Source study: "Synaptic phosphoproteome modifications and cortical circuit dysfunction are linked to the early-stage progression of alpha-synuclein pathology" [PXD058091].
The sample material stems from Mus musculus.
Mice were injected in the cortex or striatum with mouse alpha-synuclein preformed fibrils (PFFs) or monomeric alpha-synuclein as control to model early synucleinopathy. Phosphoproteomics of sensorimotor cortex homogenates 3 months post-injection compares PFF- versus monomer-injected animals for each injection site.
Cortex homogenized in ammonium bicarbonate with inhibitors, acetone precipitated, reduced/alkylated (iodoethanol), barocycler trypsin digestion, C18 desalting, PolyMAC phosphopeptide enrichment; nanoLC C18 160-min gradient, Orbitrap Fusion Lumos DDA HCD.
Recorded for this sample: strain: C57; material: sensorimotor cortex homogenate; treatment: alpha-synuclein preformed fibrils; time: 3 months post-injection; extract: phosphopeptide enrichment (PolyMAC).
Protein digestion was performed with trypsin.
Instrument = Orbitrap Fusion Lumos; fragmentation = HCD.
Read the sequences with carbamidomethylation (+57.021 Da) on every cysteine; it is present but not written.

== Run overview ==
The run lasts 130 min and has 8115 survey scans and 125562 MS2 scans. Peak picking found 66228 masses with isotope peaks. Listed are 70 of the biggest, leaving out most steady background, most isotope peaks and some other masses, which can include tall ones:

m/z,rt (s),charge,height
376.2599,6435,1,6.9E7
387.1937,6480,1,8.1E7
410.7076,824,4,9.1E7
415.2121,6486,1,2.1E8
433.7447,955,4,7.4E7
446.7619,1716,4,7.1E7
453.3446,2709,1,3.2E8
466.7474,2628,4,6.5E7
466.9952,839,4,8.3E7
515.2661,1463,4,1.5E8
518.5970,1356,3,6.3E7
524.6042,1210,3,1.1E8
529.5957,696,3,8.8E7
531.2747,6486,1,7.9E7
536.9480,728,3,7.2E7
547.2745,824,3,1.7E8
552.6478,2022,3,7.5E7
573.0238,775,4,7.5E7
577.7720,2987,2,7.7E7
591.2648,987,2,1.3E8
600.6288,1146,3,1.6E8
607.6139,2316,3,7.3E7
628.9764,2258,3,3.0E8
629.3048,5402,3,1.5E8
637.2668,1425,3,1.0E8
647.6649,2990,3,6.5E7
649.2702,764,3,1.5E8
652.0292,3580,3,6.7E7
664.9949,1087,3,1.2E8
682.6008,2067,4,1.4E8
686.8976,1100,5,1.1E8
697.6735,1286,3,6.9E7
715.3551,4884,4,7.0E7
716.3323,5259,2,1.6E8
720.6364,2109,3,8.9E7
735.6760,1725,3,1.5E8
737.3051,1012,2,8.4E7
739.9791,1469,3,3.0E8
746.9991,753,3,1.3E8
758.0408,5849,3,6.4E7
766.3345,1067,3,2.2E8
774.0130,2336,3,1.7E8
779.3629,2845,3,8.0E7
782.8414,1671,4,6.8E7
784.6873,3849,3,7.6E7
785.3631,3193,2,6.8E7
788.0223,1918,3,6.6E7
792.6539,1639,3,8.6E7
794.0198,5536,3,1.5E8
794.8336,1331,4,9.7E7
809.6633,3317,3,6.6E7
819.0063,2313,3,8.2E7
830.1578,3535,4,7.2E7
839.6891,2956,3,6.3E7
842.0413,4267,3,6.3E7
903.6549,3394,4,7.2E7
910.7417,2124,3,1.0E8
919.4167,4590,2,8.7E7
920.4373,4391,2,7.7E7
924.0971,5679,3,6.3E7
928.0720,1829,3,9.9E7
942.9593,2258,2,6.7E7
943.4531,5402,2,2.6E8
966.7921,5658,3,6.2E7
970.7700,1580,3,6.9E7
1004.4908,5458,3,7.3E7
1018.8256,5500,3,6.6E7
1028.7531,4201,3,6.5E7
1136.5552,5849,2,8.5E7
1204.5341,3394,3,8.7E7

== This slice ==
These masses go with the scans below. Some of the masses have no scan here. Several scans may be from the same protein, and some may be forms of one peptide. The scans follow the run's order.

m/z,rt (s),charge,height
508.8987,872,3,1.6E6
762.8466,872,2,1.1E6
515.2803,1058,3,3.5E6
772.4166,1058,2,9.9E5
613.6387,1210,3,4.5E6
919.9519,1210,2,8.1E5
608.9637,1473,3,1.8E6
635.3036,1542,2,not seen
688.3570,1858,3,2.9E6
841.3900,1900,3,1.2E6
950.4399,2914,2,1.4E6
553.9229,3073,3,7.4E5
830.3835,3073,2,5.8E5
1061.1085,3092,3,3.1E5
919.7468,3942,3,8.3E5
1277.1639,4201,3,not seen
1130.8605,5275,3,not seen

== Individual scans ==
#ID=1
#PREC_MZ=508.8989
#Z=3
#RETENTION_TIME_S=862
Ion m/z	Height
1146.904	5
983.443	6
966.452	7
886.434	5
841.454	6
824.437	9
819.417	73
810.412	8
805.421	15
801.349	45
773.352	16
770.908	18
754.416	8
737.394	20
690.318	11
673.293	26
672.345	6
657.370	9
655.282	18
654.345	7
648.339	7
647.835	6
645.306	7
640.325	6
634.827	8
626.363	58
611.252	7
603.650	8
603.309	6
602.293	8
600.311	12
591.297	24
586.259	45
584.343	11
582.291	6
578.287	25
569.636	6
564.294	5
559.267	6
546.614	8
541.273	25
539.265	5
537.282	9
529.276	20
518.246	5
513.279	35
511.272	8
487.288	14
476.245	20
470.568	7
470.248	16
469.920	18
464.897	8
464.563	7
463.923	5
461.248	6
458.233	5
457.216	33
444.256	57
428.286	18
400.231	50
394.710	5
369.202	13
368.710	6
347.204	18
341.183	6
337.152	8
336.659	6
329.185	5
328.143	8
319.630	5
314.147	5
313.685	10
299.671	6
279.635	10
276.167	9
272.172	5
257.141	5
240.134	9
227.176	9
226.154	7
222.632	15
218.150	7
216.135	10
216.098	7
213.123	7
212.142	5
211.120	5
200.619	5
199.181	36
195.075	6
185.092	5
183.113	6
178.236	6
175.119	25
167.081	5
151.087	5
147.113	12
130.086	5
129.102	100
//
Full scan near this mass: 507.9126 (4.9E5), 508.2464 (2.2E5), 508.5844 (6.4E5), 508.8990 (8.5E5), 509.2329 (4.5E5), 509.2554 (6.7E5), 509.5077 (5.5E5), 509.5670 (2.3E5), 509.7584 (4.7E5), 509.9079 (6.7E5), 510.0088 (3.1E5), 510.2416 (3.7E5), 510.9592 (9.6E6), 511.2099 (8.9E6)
Assigned peaks: 175.119 (y(1)), 276.167 (y(2)), 347.204 (y(3)), 444.256 (y(4)), 222.632 (y(4)^2), 611.252 (y(5)), 457.216 (b(4)), 586.259 (b(5)), 673.293 (b(6)), 337.152 (b(6)^2), 801.349 (b(7)), 513.279 (y(5)-98), 257.141 (y(5)-98^2), 626.363 (y(6)-98), 313.685 (y(6)-98^2), 754.416 (y(7)-98), 841.454 (y(8)-98), 211.120 (b(2)-17), 655.282 (b(6)-18), 328.143 (b(6)-18^2), 773.352 (a(7))
Putative peptide: ARNDESQLS[+79.9663]PATR
Match confidence: 99%
Also possible: none close
Source protein: Plectin (Plec, Q9QXS1)

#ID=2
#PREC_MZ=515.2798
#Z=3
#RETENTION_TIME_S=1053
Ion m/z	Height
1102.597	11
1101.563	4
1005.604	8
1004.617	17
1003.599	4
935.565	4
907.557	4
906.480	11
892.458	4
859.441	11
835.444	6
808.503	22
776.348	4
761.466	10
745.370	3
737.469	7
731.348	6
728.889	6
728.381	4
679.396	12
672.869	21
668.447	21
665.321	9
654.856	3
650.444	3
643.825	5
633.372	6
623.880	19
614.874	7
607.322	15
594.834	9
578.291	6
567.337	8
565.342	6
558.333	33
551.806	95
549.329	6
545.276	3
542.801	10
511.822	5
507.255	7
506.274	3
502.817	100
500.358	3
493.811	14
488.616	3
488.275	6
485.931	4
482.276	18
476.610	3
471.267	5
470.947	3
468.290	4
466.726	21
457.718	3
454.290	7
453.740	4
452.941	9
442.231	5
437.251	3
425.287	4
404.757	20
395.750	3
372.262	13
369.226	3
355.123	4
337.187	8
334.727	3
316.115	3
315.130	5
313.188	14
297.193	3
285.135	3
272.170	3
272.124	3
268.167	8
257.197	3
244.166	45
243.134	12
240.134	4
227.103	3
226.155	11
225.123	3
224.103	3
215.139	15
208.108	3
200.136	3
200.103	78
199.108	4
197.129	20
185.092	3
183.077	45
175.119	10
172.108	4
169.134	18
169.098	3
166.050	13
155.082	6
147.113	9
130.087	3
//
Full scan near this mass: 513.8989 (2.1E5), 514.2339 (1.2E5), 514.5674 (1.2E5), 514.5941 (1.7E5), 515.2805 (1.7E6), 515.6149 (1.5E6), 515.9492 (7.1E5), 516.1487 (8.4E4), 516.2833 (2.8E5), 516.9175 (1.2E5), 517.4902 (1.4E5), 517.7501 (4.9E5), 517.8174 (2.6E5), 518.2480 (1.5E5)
Assigned peaks: 147.113 (y(1)), 244.166 (y(2)), 372.262 (y(3)), 500.358 (y(4)), 668.447 (y(6)), 334.727 (y(6)^2), 835.444 (y(7)), 906.480 (y(8)), 1102.597 (y(10)), 551.806 (y(10)^2), 672.869 (y(12)^2), 200.103 (b(2)), 313.188 (b(3)), 442.231 (b(4)), 130.087 (y(1)-17), 226.155 (y(2)-18), 737.469 (y(7)-98), 808.503 (y(8)-98), 404.757 (y(8)-98^2), 454.290 (y(9)-98^2), 502.817 (y(10)-98^2), 542.801 (y(10)-18^2), 567.337 (y(11)-98^2), 607.322 (y(11)-18^2), 623.880 (y(12)-98^2), 728.381 (y(13)-17^2), 183.077 (b(2)-17), 172.108 (a(2)), 169.098 (PA internal), 169.134 (PV-28 internal), 197.129 (PV internal), 199.108 (EP-28 internal), 215.139 (LE-28 internal), 225.123 (LE-18 internal), 227.103 (EP internal), 243.134 (LE internal), 257.197 (KK internal), 268.167 (PVA internal), 297.193 (PAK internal), 425.287 (PAKK internal), 728.889 (y(13)-17^2 13C)
Putative peptide: AQLEPVAS[+79.9663]PAKKPK
Match confidence: 99%
Also possible: none close
Source protein: Plectin (Plec, Q9QXS1)

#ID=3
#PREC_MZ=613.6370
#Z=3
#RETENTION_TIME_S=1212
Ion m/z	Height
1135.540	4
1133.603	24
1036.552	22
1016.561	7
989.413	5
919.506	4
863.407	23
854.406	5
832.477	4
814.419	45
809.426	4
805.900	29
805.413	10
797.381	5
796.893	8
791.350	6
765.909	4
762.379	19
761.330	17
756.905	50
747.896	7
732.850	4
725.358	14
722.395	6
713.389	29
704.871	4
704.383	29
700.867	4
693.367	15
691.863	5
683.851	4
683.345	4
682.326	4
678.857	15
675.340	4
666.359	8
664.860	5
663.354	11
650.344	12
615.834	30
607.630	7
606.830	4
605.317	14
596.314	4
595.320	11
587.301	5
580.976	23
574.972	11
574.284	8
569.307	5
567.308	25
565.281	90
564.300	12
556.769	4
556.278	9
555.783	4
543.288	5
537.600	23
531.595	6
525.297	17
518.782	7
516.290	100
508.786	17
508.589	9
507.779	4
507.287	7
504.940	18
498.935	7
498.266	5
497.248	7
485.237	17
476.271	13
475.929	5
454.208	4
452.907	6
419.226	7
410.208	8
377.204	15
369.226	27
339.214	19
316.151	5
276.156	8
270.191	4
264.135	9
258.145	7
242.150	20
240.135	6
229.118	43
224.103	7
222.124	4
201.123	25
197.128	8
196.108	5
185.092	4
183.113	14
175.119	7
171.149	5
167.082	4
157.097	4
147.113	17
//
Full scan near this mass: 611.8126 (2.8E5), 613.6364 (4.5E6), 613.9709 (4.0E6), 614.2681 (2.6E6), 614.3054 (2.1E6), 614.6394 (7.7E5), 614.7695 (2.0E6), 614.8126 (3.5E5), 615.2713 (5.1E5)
Assigned peaks: 147.113 (y(1)), 276.156 (y(2)), 377.204 (y(3)), 476.271 (y(4)), 605.317 (y(5)), 704.383 (y(6)), 832.477 (y(7)), 919.506 (y(8)), 1016.561 (y(9)), 508.786 (y(9)^2), 762.379 (y(13)^2), 508.589 (y(13)^3), 805.900 (y(14)^2), 537.600 (y(14)^3), 863.407 (y(15)^2), 229.118 (b(2)), 316.151 (b(3)), 258.145 (y(2)-18), 587.301 (y(5)-18), 664.860 (y(12)-98^2), 713.389 (y(13)-98^2), 756.905 (y(14)-98^2), 796.893 (y(14)-18^2), 797.381 (y(14)-17^2), 814.419 (y(15)-98^2), 854.406 (y(15)-18^2), 725.358 (b(7)-98), 989.413 (b(9)-18), 201.123 (a(2)), 580.976 (parent-98^3), 607.630 (parent-18^3)
Putative peptide: LDSPSRS[+79.9663]PSKVEVTEK
Match confidence: 85%
Also possible: LDSPS[+79.9663]RSPSKVEVTEK (prob. 10%)
Source protein: Phospholipid transfer protein C2CD2L (C2cd2l, Q80X80)

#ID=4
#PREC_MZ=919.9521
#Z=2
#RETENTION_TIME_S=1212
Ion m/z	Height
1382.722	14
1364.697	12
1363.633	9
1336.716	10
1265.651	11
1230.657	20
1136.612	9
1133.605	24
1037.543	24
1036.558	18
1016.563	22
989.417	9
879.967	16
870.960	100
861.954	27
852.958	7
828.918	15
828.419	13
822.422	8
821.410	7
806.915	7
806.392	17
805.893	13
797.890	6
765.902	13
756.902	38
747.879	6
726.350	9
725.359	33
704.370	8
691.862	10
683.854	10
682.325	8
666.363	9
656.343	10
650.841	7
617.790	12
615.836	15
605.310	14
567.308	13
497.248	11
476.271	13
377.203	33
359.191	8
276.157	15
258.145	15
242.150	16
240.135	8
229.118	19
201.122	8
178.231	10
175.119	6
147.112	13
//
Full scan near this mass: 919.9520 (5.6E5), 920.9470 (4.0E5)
Same neutral mass as scan 3, at another charge and at about the same time. Recurring here: that scan's y(1), y(2), y(3), y(4), y(5), y(6), y(9) and y(14)^2.
Assigned peaks: 147.112 (y(1)), 276.157 (y(2)), 377.203 (y(3)), 476.271 (y(4)), 605.310 (y(5)), 704.370 (y(6)), 1016.563 (y(9)), 805.893 (y(14)^2), 229.118 (b(2)), 656.343 (b(6)), 617.790 (b(11)^2), 1363.633 (b(12)), 682.325 (b(12)^2), 258.145 (y(2)-18), 359.191 (y(3)-18), 756.902 (y(14)-98^2), 725.359 (b(7)-98), 822.422 (b(8)-98), 989.417 (b(9)-18), 1037.543 (b(10)-98), 1136.612 (b(11)-98), 1265.651 (b(12)-98), 1364.697 (b(13)-98), 201.122 (a(2)), 870.960 (parent-98^2), 806.392 (y(14)^2 13C)
Putative peptide: LDSPSRS[+79.9663]PSKVEVTEK
Match confidence: 90%
Also possible: none close
Source protein: Phospholipid transfer protein C2CD2L (C2cd2l, Q80X80)

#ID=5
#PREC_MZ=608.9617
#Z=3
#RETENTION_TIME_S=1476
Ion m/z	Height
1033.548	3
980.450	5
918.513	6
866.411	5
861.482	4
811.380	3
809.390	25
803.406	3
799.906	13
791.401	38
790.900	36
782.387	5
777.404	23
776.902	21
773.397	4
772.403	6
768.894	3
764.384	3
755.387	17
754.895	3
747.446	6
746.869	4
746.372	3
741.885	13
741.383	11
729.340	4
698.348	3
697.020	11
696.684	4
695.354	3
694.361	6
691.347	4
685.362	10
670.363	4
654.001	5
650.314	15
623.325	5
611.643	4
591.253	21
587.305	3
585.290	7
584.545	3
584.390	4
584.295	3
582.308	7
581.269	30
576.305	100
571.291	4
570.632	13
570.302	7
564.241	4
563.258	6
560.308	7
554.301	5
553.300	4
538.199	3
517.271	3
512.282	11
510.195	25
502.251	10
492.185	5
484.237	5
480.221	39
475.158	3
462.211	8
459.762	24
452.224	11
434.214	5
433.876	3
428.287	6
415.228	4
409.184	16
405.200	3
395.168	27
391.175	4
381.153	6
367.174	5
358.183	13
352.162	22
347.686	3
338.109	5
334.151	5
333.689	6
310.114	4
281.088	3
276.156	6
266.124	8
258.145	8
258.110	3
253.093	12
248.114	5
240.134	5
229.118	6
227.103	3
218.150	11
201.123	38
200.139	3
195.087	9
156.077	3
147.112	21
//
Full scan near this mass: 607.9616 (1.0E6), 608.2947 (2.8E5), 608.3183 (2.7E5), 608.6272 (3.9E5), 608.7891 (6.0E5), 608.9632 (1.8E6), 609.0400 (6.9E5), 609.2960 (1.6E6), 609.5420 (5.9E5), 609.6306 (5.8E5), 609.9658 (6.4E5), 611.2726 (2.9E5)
Assigned peaks: 147.112 (y(1)), 218.150 (y(2)), 428.287 (y(4)), 584.390 (y(5)), 747.446 (y(6)), 861.482 (y(7)), 918.513 (y(8)), 459.762 (y(8)^2), 1033.548 (y(9)), 517.271 (y(9)^2), 358.183 (b(3)), 554.301 (b(5)), 200.139 (y(2)-18), 201.123 (y(2)-17), 587.305 (y(11)-98^2), 685.362 (y(13)-98^2), 803.406 (y(14)-18^2), 623.325 (b(6)-98), 694.361 (b(7)-98), 347.686 (b(7)-98^2), 809.390 (b(8)-98), 405.200 (b(8)-98^2), 866.411 (b(9)-98), 980.450 (b(10)-98), 650.314 (b(12)-98^2), 755.387 (b(14)-98^2), 790.900 (b(15)-98^2), 576.305 (parent-98^3), 338.109 (VS[+79.9663]A internal), 434.214 (NYR internal), 791.401 (b(15)-98^2 13C)
Putative peptide: SNRPVS[+79.9663]ADGNYRPLAK
Match confidence: 99%
Also possible: none close
Source protein: Pericentriolar material 1 protein (Pcm1, Q9R0L6)

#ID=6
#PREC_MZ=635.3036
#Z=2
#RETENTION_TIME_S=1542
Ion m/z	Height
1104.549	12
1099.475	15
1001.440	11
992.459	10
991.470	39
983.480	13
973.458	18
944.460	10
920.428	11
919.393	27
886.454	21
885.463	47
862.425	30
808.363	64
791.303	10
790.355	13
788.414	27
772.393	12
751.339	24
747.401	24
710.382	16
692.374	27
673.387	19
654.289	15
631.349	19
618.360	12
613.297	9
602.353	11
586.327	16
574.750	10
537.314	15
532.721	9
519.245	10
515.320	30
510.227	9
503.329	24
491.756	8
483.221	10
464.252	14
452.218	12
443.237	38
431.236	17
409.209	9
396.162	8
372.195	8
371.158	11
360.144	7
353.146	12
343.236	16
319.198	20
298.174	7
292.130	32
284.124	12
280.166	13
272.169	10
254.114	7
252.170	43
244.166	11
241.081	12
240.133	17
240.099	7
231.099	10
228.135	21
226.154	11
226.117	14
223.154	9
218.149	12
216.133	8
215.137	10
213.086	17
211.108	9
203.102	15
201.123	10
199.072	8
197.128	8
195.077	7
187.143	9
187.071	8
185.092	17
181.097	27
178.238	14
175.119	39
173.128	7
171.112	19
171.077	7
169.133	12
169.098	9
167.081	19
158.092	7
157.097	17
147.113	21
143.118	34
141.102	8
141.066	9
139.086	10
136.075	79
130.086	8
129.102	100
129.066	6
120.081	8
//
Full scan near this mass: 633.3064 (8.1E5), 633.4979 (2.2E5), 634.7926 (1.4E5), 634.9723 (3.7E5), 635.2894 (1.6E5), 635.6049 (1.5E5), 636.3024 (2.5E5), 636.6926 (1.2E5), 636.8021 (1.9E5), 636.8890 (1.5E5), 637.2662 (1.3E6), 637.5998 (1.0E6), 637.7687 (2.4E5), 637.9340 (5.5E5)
Assigned peaks: 147.113 (y(1)), 343.236 (y(3)), 510.227 (y(4)), 654.289 (y(6)), 751.339 (y(7)), 808.363 (y(8)), 1099.475 (y(10)), 171.112 (b(2)), 129.102 (y(1)-18), 130.086 (y(1)-17), 710.382 (y(8)-98), 790.355 (y(8)-18), 919.393 (y(9)-17), 143.118 (a(2)), 136.075 (imm. Y)
Putative peptide: AVYQGPGSS[+79.9663]PVK
Match confidence: 65%
Also possible: something else (prob. 35%)
Source protein: Catechol O-methyltransferase (Comt, O88587), if the peptide is right

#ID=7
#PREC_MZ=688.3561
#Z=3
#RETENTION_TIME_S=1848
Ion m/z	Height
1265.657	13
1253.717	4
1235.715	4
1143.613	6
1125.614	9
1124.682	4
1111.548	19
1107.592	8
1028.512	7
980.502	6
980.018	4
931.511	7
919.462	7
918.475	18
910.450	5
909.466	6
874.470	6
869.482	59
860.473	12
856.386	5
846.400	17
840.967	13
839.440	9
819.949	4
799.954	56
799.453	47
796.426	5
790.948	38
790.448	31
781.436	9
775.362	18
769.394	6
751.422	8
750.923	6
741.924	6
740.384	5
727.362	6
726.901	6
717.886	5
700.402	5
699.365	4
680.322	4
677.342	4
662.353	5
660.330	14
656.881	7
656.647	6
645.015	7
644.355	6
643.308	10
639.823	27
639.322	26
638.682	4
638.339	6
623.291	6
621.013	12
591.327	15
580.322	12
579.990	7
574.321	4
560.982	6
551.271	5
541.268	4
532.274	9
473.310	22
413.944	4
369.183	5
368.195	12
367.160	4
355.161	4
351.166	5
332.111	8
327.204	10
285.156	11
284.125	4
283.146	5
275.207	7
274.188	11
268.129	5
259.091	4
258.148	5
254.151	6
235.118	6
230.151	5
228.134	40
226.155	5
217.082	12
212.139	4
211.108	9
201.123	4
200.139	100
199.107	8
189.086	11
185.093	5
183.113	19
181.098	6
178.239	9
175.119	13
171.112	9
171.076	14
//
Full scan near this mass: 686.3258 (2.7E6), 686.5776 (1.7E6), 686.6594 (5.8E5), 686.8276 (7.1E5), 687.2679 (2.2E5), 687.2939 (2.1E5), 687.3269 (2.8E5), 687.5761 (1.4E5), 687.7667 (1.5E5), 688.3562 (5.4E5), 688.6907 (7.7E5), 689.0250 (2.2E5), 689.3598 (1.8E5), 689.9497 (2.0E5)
Assigned peaks: 275.207 (y(2)), 473.310 (y(4)), 1124.682 (y(10)), 656.881 (y(12)^2), 700.402 (y(13)^2), 750.923 (y(14)^2), 799.453 (y(15)^2), 918.475 (y(17)^2), 228.134 (b(2)), 285.156 (b(3)), 741.924 (y(14)-18^2), 790.448 (y(15)-18^2), 790.948 (y(15)-17^2), 840.967 (y(16)-98^2), 869.482 (y(17)-98^2), 909.466 (y(17)-18^2), 211.108 (b(2)-17), 268.129 (b(3)-17), 368.195 (b(4)-98), 639.823 (b(13)-98^2), 200.139 (a(2)), 171.076 (TS-18 internal), 171.112 (LG internal), 181.098 (PT-18 internal), 183.113 (SI-18 internal), 185.093 (PS internal), 189.086 (TS internal), 199.107 (PT internal), 201.123 (SI internal), 212.139 (TK-18 internal), 230.151 (TK internal), 327.204 (PTK internal), 751.422 (y(14)^2 13C), 799.954 (y(15)^2 13C)
Putative peptide: NLGT[+79.9663]PTSSTPRPSITPTKK
Match confidence: 60%
Also possible: NLGTPT[+79.9663]SSTPRPSITPTKK (prob. 20%); NLGTPTS[+79.9663]STPRPSITPTKK (prob. 15%)
Source protein: Phospholipid transfer protein C2CD2L (C2cd2l, Q80X80)

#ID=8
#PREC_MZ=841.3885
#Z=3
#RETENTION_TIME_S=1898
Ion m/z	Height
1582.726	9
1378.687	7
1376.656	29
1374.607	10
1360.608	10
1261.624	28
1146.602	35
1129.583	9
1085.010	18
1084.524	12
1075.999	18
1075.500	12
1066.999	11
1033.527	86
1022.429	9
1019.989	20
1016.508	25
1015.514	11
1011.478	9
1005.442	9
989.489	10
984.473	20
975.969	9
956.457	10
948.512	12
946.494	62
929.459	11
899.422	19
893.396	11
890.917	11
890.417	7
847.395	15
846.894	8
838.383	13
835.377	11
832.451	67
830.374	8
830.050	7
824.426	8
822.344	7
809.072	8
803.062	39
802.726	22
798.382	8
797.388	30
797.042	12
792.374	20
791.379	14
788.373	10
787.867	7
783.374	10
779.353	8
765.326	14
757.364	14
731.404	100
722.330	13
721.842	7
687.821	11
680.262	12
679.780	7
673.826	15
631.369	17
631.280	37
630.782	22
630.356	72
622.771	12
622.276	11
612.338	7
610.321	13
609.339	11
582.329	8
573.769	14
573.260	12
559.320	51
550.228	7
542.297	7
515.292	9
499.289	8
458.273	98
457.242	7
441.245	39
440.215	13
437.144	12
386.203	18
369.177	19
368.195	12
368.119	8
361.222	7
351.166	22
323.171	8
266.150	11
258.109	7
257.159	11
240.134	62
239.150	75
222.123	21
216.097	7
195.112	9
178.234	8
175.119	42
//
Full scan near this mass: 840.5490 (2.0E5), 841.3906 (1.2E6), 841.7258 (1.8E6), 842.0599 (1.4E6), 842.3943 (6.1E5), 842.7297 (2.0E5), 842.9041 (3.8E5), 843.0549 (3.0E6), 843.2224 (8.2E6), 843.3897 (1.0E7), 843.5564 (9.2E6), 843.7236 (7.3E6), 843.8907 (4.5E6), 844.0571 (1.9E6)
Assigned peaks: 175.119 (y(1)), 361.222 (y(3)), 458.273 (y(4)), 559.320 (y(5)), 630.356 (y(6)), 731.404 (y(7)), 832.451 (y(8)), 946.494 (y(9)), 1033.527 (y(10)), 1146.602 (y(11)), 1376.656 (y(13)), 757.364 (y(14)^2), 257.159 (b(2)), 386.203 (b(3)), 457.242 (b(4)), 441.245 (y(4)-17), 542.297 (y(5)-17), 929.459 (y(9)-17), 1015.514 (y(10)-18), 1016.508 (y(10)-17), 1129.583 (y(11)-17), 792.374 (y(15)-17^2), 899.422 (y(17)-98^2), 984.473 (y(19)-98^2), 1019.989 (y(20)-98^2), 239.150 (b(2)-18), 240.134 (b(2)-17), 368.195 (b(3)-18), 369.177 (b(3)-17), 440.215 (b(4)-17), 609.339 (b(6)-18), 610.321 (b(6)-17), 824.426 (b(8)-98), 680.262 (b(12)-17^2), 847.395 (b(16)-98^2), 1075.999 (b(21)-98^2), 835.377 (parent-18^3), 216.097 (QS internal), 258.109 (EAG internal), 368.119 (HDD internal)
Putative peptide: QKEAGLS[+79.9663]QSHDDLSNTTATPSVR
Match confidence: 75%
Also possible: QKEAGLSQS[+79.9663]HDDLSNTTATPSVR (prob. 25%)
Source protein: Phospholipid transfer protein C2CD2L (C2cd2l, Q80X80)

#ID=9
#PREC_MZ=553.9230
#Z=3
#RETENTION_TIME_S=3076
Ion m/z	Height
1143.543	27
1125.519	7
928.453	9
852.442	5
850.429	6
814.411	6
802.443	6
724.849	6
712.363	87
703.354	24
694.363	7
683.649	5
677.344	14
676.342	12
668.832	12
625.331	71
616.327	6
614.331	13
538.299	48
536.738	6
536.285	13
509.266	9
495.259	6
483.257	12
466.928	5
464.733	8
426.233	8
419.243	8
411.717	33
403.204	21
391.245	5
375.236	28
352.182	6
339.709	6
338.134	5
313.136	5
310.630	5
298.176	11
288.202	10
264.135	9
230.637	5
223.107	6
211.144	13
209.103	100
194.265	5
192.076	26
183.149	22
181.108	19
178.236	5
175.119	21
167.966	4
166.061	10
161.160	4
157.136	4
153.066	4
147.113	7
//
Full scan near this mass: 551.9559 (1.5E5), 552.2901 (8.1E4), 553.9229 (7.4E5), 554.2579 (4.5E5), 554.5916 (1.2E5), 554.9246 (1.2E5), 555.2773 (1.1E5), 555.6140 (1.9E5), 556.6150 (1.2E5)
Assigned peaks: 175.119 (y(1)), 288.202 (y(2)), 375.236 (y(3)), 538.299 (y(4)), 625.331 (y(5)), 712.363 (y(6)), 209.103 (b(2)), 419.243 (b(4)), 928.453 (y(8)-98), 464.733 (y(8)-98^2), 1143.543 (y(10)-98), 677.344 (y(12)-98^2), 703.354 (b(7)-98), 352.182 (b(7)-98^2), 850.429 (b(8)-98), 181.108 (a(2)), 391.245 (a(4)), 183.149 (PL-28 internal), 211.144 (PL internal), 298.176 (PLS internal), 338.134 (SSY internal), 426.233 (PLSQ internal)
Putative peptide: AHPLSQS[+79.9663]FSSYSIR
Match confidence: 70%
Also possible: AHPLS[+79.9663]QSFSSYSIR (prob. 25%)
Source protein: Tumor protein D52-like 2 (Tpd52l2, A2AUD5)

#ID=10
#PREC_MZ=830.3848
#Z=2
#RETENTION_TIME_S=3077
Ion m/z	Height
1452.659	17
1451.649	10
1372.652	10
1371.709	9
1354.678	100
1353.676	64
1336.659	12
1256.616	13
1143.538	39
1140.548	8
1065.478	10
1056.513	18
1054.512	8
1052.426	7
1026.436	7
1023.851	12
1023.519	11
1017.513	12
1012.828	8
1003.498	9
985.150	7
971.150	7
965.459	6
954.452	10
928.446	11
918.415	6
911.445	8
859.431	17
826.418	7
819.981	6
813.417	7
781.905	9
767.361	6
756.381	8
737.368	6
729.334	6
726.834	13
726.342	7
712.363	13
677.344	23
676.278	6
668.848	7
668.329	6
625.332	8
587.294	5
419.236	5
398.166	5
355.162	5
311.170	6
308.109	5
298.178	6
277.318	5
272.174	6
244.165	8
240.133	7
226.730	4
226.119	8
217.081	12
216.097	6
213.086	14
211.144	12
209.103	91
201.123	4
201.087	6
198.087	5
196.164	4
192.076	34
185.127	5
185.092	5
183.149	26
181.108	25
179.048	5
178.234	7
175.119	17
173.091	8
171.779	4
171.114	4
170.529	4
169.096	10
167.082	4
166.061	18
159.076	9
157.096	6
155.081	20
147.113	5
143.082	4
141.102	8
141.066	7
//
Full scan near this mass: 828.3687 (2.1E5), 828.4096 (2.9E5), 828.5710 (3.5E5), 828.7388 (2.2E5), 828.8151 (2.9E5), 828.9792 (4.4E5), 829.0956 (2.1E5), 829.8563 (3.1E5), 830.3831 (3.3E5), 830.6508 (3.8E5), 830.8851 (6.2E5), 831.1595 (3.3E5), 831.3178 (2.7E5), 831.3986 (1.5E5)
Assigned peaks: 175.119 (y(1)), 625.332 (y(5)), 712.363 (y(6)), 859.431 (y(7)), 1026.436 (y(8)), 1451.649 (y(12)), 726.342 (y(12)^2), 209.103 (b(2)), 419.236 (b(4)), 928.446 (y(8)-98), 1056.513 (y(9)-98), 1143.538 (y(10)-98), 1256.616 (y(11)-98), 1353.676 (y(12)-98), 677.344 (y(12)-98^2), 181.108 (a(2)), 298.178 (PLS internal), 1354.678 (y(12)-98 13C), 1452.659 (y(12) 13C)
Putative peptide: AHPLSQS[+79.9663]FSSYSIR
Match confidence: 98%
Also possible: none close
Source protein: Tumor protein D52-like 2 (Tpd52l2, A2AUD5)

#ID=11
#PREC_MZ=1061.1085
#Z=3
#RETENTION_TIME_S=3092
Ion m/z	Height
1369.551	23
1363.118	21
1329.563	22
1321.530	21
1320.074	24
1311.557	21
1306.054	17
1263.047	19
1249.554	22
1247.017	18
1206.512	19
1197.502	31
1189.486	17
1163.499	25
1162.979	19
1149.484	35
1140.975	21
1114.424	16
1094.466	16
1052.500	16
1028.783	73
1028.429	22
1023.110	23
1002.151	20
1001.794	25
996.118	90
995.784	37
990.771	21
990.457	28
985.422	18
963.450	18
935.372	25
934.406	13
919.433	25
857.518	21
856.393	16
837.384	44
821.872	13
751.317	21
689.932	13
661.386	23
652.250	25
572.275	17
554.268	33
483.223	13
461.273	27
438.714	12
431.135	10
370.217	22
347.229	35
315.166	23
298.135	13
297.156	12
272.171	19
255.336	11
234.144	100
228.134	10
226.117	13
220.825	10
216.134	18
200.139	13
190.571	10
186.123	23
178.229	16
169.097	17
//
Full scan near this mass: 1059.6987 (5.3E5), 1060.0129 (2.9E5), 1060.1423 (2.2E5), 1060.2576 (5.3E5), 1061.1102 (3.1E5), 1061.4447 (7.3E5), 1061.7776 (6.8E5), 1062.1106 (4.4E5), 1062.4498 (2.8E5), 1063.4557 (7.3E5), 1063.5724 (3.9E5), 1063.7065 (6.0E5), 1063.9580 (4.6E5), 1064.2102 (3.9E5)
Assigned peaks: 234.144 (y(2)), 347.229 (y(3)), 461.273 (y(4)), 661.386 (y(6)), 857.518 (y(8)), 370.217 (b(3)), 652.250 (b(5)), 751.317 (b(6)), 216.134 (y(2)-18), 554.268 (b(5)-98), 935.372 (b(8)-98), 1321.530 (b(11)-98), 186.123 (a(2)), 1028.429 (parent-98^3), 297.156 (SIN-18 internal), 315.166 (SIN internal)
Putative peptide: NVRS[+79.9663]DVS[+79.9663]DQEEDEESERCPVSINLSK
Match confidence: 80%
Also possible: NVRS[+79.9663]DVSDQEEDEES[+79.9663]ERCPVSINLSK (prob. 5%)
Source protein: Pericentriolar material 1 protein (Pcm1, Q9R0L6)

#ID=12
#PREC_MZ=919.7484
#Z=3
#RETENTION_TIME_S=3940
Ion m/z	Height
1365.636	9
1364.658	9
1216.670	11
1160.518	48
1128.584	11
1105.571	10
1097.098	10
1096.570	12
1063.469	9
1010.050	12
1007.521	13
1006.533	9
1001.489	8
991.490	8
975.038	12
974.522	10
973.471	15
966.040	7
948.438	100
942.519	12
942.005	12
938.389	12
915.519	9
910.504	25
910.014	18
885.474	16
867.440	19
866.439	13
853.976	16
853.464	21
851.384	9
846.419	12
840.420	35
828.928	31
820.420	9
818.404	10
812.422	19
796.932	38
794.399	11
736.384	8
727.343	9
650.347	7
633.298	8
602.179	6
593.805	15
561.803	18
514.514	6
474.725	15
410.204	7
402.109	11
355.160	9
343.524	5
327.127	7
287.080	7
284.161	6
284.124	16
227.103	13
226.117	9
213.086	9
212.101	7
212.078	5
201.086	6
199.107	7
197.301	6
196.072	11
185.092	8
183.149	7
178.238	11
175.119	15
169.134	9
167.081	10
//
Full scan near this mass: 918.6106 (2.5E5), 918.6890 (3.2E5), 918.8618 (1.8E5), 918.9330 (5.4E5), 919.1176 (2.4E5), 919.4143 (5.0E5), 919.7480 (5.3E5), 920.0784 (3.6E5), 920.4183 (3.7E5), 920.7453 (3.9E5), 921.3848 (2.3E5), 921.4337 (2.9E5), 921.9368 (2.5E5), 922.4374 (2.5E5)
Assigned peaks: 175.119 (y(1)), 846.419 (y(7)), 593.805 (y(11)^2), 650.347 (y(12)^2), 736.384 (y(14)^2), 828.928 (y(16)^2), 885.474 (y(17)^2), 942.005 (y(18)^2), 1006.533 (y(19)^2), 561.803 (y(11)-64^2), 796.932 (y(16)-64^2), 820.420 (y(16)-17^2), 910.014 (y(18)-64^2)
Putative peptide: S[+79.9663]SSCGDAELLGQATLPVGSPSRPM[+15.9949]SR picked at isotope +1
Match confidence: 40%
Also possible: SS[+79.9663]SCGDAELLGQATLPVGSPSRPM[+15.9949]SR picked at isotope +1 (prob. 25%); SSS[+79.9663]CGDAELLGQATLPVGSPSRPM[+15.9949]SR picked at isotope +1 (prob. 20%); something else (prob. 15%)
Source protein: Phospholipid transfer protein C2CD2L (C2cd2l, Q80X80)

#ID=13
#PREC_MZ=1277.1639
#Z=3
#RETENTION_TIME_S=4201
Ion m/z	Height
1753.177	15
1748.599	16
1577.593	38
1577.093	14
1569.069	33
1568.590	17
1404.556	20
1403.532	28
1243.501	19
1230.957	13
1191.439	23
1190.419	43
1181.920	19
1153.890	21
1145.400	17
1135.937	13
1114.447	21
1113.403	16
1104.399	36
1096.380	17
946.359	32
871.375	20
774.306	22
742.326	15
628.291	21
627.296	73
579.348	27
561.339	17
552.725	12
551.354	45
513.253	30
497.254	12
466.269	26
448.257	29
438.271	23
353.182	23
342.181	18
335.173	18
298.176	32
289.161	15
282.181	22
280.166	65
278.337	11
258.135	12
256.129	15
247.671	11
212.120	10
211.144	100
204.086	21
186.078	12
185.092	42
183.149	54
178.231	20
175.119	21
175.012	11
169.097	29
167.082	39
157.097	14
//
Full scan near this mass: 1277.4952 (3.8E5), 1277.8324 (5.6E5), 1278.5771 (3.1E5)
Assigned peaks: 175.119 (y(1)), 289.161 (y(2)), 513.253 (y(4)), 627.296 (y(5)), 742.326 (y(6)), 871.375 (y(7)), 1114.447 (y(9)), 1243.501 (y(10)), 1403.532 (y(11)), 211.144 (b(2)), 282.181 (b(3)), 466.269 (b(5)), 579.348 (b(6)), 1104.399 (y(18)-98^2), 1190.419 (y(20)-98^2), 448.257 (b(5)-18), 561.339 (b(6)-18), 183.149 (a(2)), 438.271 (a(5)), 551.354 (a(6)), 157.097 (PS-28 internal), 167.082 (PS-18 internal), 169.097 (PA internal), 185.092 (PS internal), 256.129 (APS internal), 280.166 (PSL-18 internal), 298.176 (PSL internal), 353.182 (PAPS internal)
Putative peptide: LPAPSLPLMMEGNGN[+0.9840]GHEHCS[+79.9663]DCENEEDNSHNR picked at isotope +1
Match confidence: 85%
Also possible: something else (prob. 15%)
Source protein: Glycylpeptide N-tetradecanoyltransferase 1 (Nmt1, O70310)

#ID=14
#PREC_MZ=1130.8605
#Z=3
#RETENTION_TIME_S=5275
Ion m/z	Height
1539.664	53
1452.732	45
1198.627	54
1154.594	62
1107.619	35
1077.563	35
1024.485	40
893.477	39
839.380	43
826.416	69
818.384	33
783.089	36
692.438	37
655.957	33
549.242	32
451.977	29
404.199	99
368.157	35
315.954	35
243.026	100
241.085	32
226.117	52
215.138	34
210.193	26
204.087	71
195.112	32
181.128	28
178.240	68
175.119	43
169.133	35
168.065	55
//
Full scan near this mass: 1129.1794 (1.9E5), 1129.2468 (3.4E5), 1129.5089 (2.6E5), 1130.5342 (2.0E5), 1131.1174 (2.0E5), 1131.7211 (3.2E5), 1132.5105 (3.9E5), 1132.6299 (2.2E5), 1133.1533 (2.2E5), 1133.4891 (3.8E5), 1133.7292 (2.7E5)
Assigned peaks: none made
Putative peptide: unknown

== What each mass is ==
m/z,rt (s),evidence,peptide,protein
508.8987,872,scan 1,ARNDESQLS[+79.9663]PATR,Plec
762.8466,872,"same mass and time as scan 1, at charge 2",ARNDESQLS[+79.9663]PATR,Plec
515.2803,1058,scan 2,AQLEPVAS[+79.9663]PAKKPK,Plec
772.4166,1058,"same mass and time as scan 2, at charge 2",AQLEPVAS[+79.9663]PAKKPK,Plec
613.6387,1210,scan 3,LDSPSRS[+79.9663]PSKVEVTEK (site uncertain),C2cd2l
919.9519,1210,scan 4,LDSPSRS[+79.9663]PSKVEVTEK,C2cd2l
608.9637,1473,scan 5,SNRPVS[+79.9663]ADGNYRPLAK,Pcm1
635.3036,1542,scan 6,AVYQGPGSS[+79.9663]PVK (uncertain),"Comt, if the peptide is right"
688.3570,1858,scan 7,NLGT[+79.9663]PTSSTPRPSITPTKK (site uncertain),C2cd2l
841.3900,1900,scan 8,QKEAGLS[+79.9663]QSHDDLSNTTATPSVR (site uncertain),C2cd2l
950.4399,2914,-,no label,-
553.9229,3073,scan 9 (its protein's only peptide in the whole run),AHPLSQS[+79.9663]FSSYSIR (site uncertain),Tpd52l2 (rests on one peptide)
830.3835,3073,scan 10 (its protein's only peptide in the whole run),AHPLSQS[+79.9663]FSSYSIR,Tpd52l2 (rests on one peptide)
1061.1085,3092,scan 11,NVRS[+79.9663]DVS[+79.9663]DQEEDEESERCPVSINLSK (site uncertain),Pcm1
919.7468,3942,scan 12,S[+79.9663]SSCGDAELLGQATLPVGSPSRPM[+15.9949]SR picked at isotope +1 (site uncertain),C2cd2l
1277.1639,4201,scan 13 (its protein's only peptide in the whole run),LPAPSLPLMMEGNGN[+0.9840]GHEHCS[+79.9663]DCENEEDNSHNR picked at isotope +1,Nmt1 (rests on one peptide)
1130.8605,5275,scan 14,no label,-

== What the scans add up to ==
- Scans 1 and 2: 2 peptides of Plectin (Plec, Q9QXS1). These scans cover residues 720-732 and 1436-1449 of its 4691 residues.
- Scans 3, 4, 7, 8 and 12: 4 peptides of Phospholipid transfer protein C2CD2L (C2cd2l, Q80X80). These scans cover residues 356-381, 414-432, 462-477 and 654-676 of its 706 residues.
- Scans 5 and 11: 2 peptides of Pericentriolar material 1 protein (Pcm1, Q9R0L6). These scans cover residues 952-967 and 1763-1788 of its 2025 residues.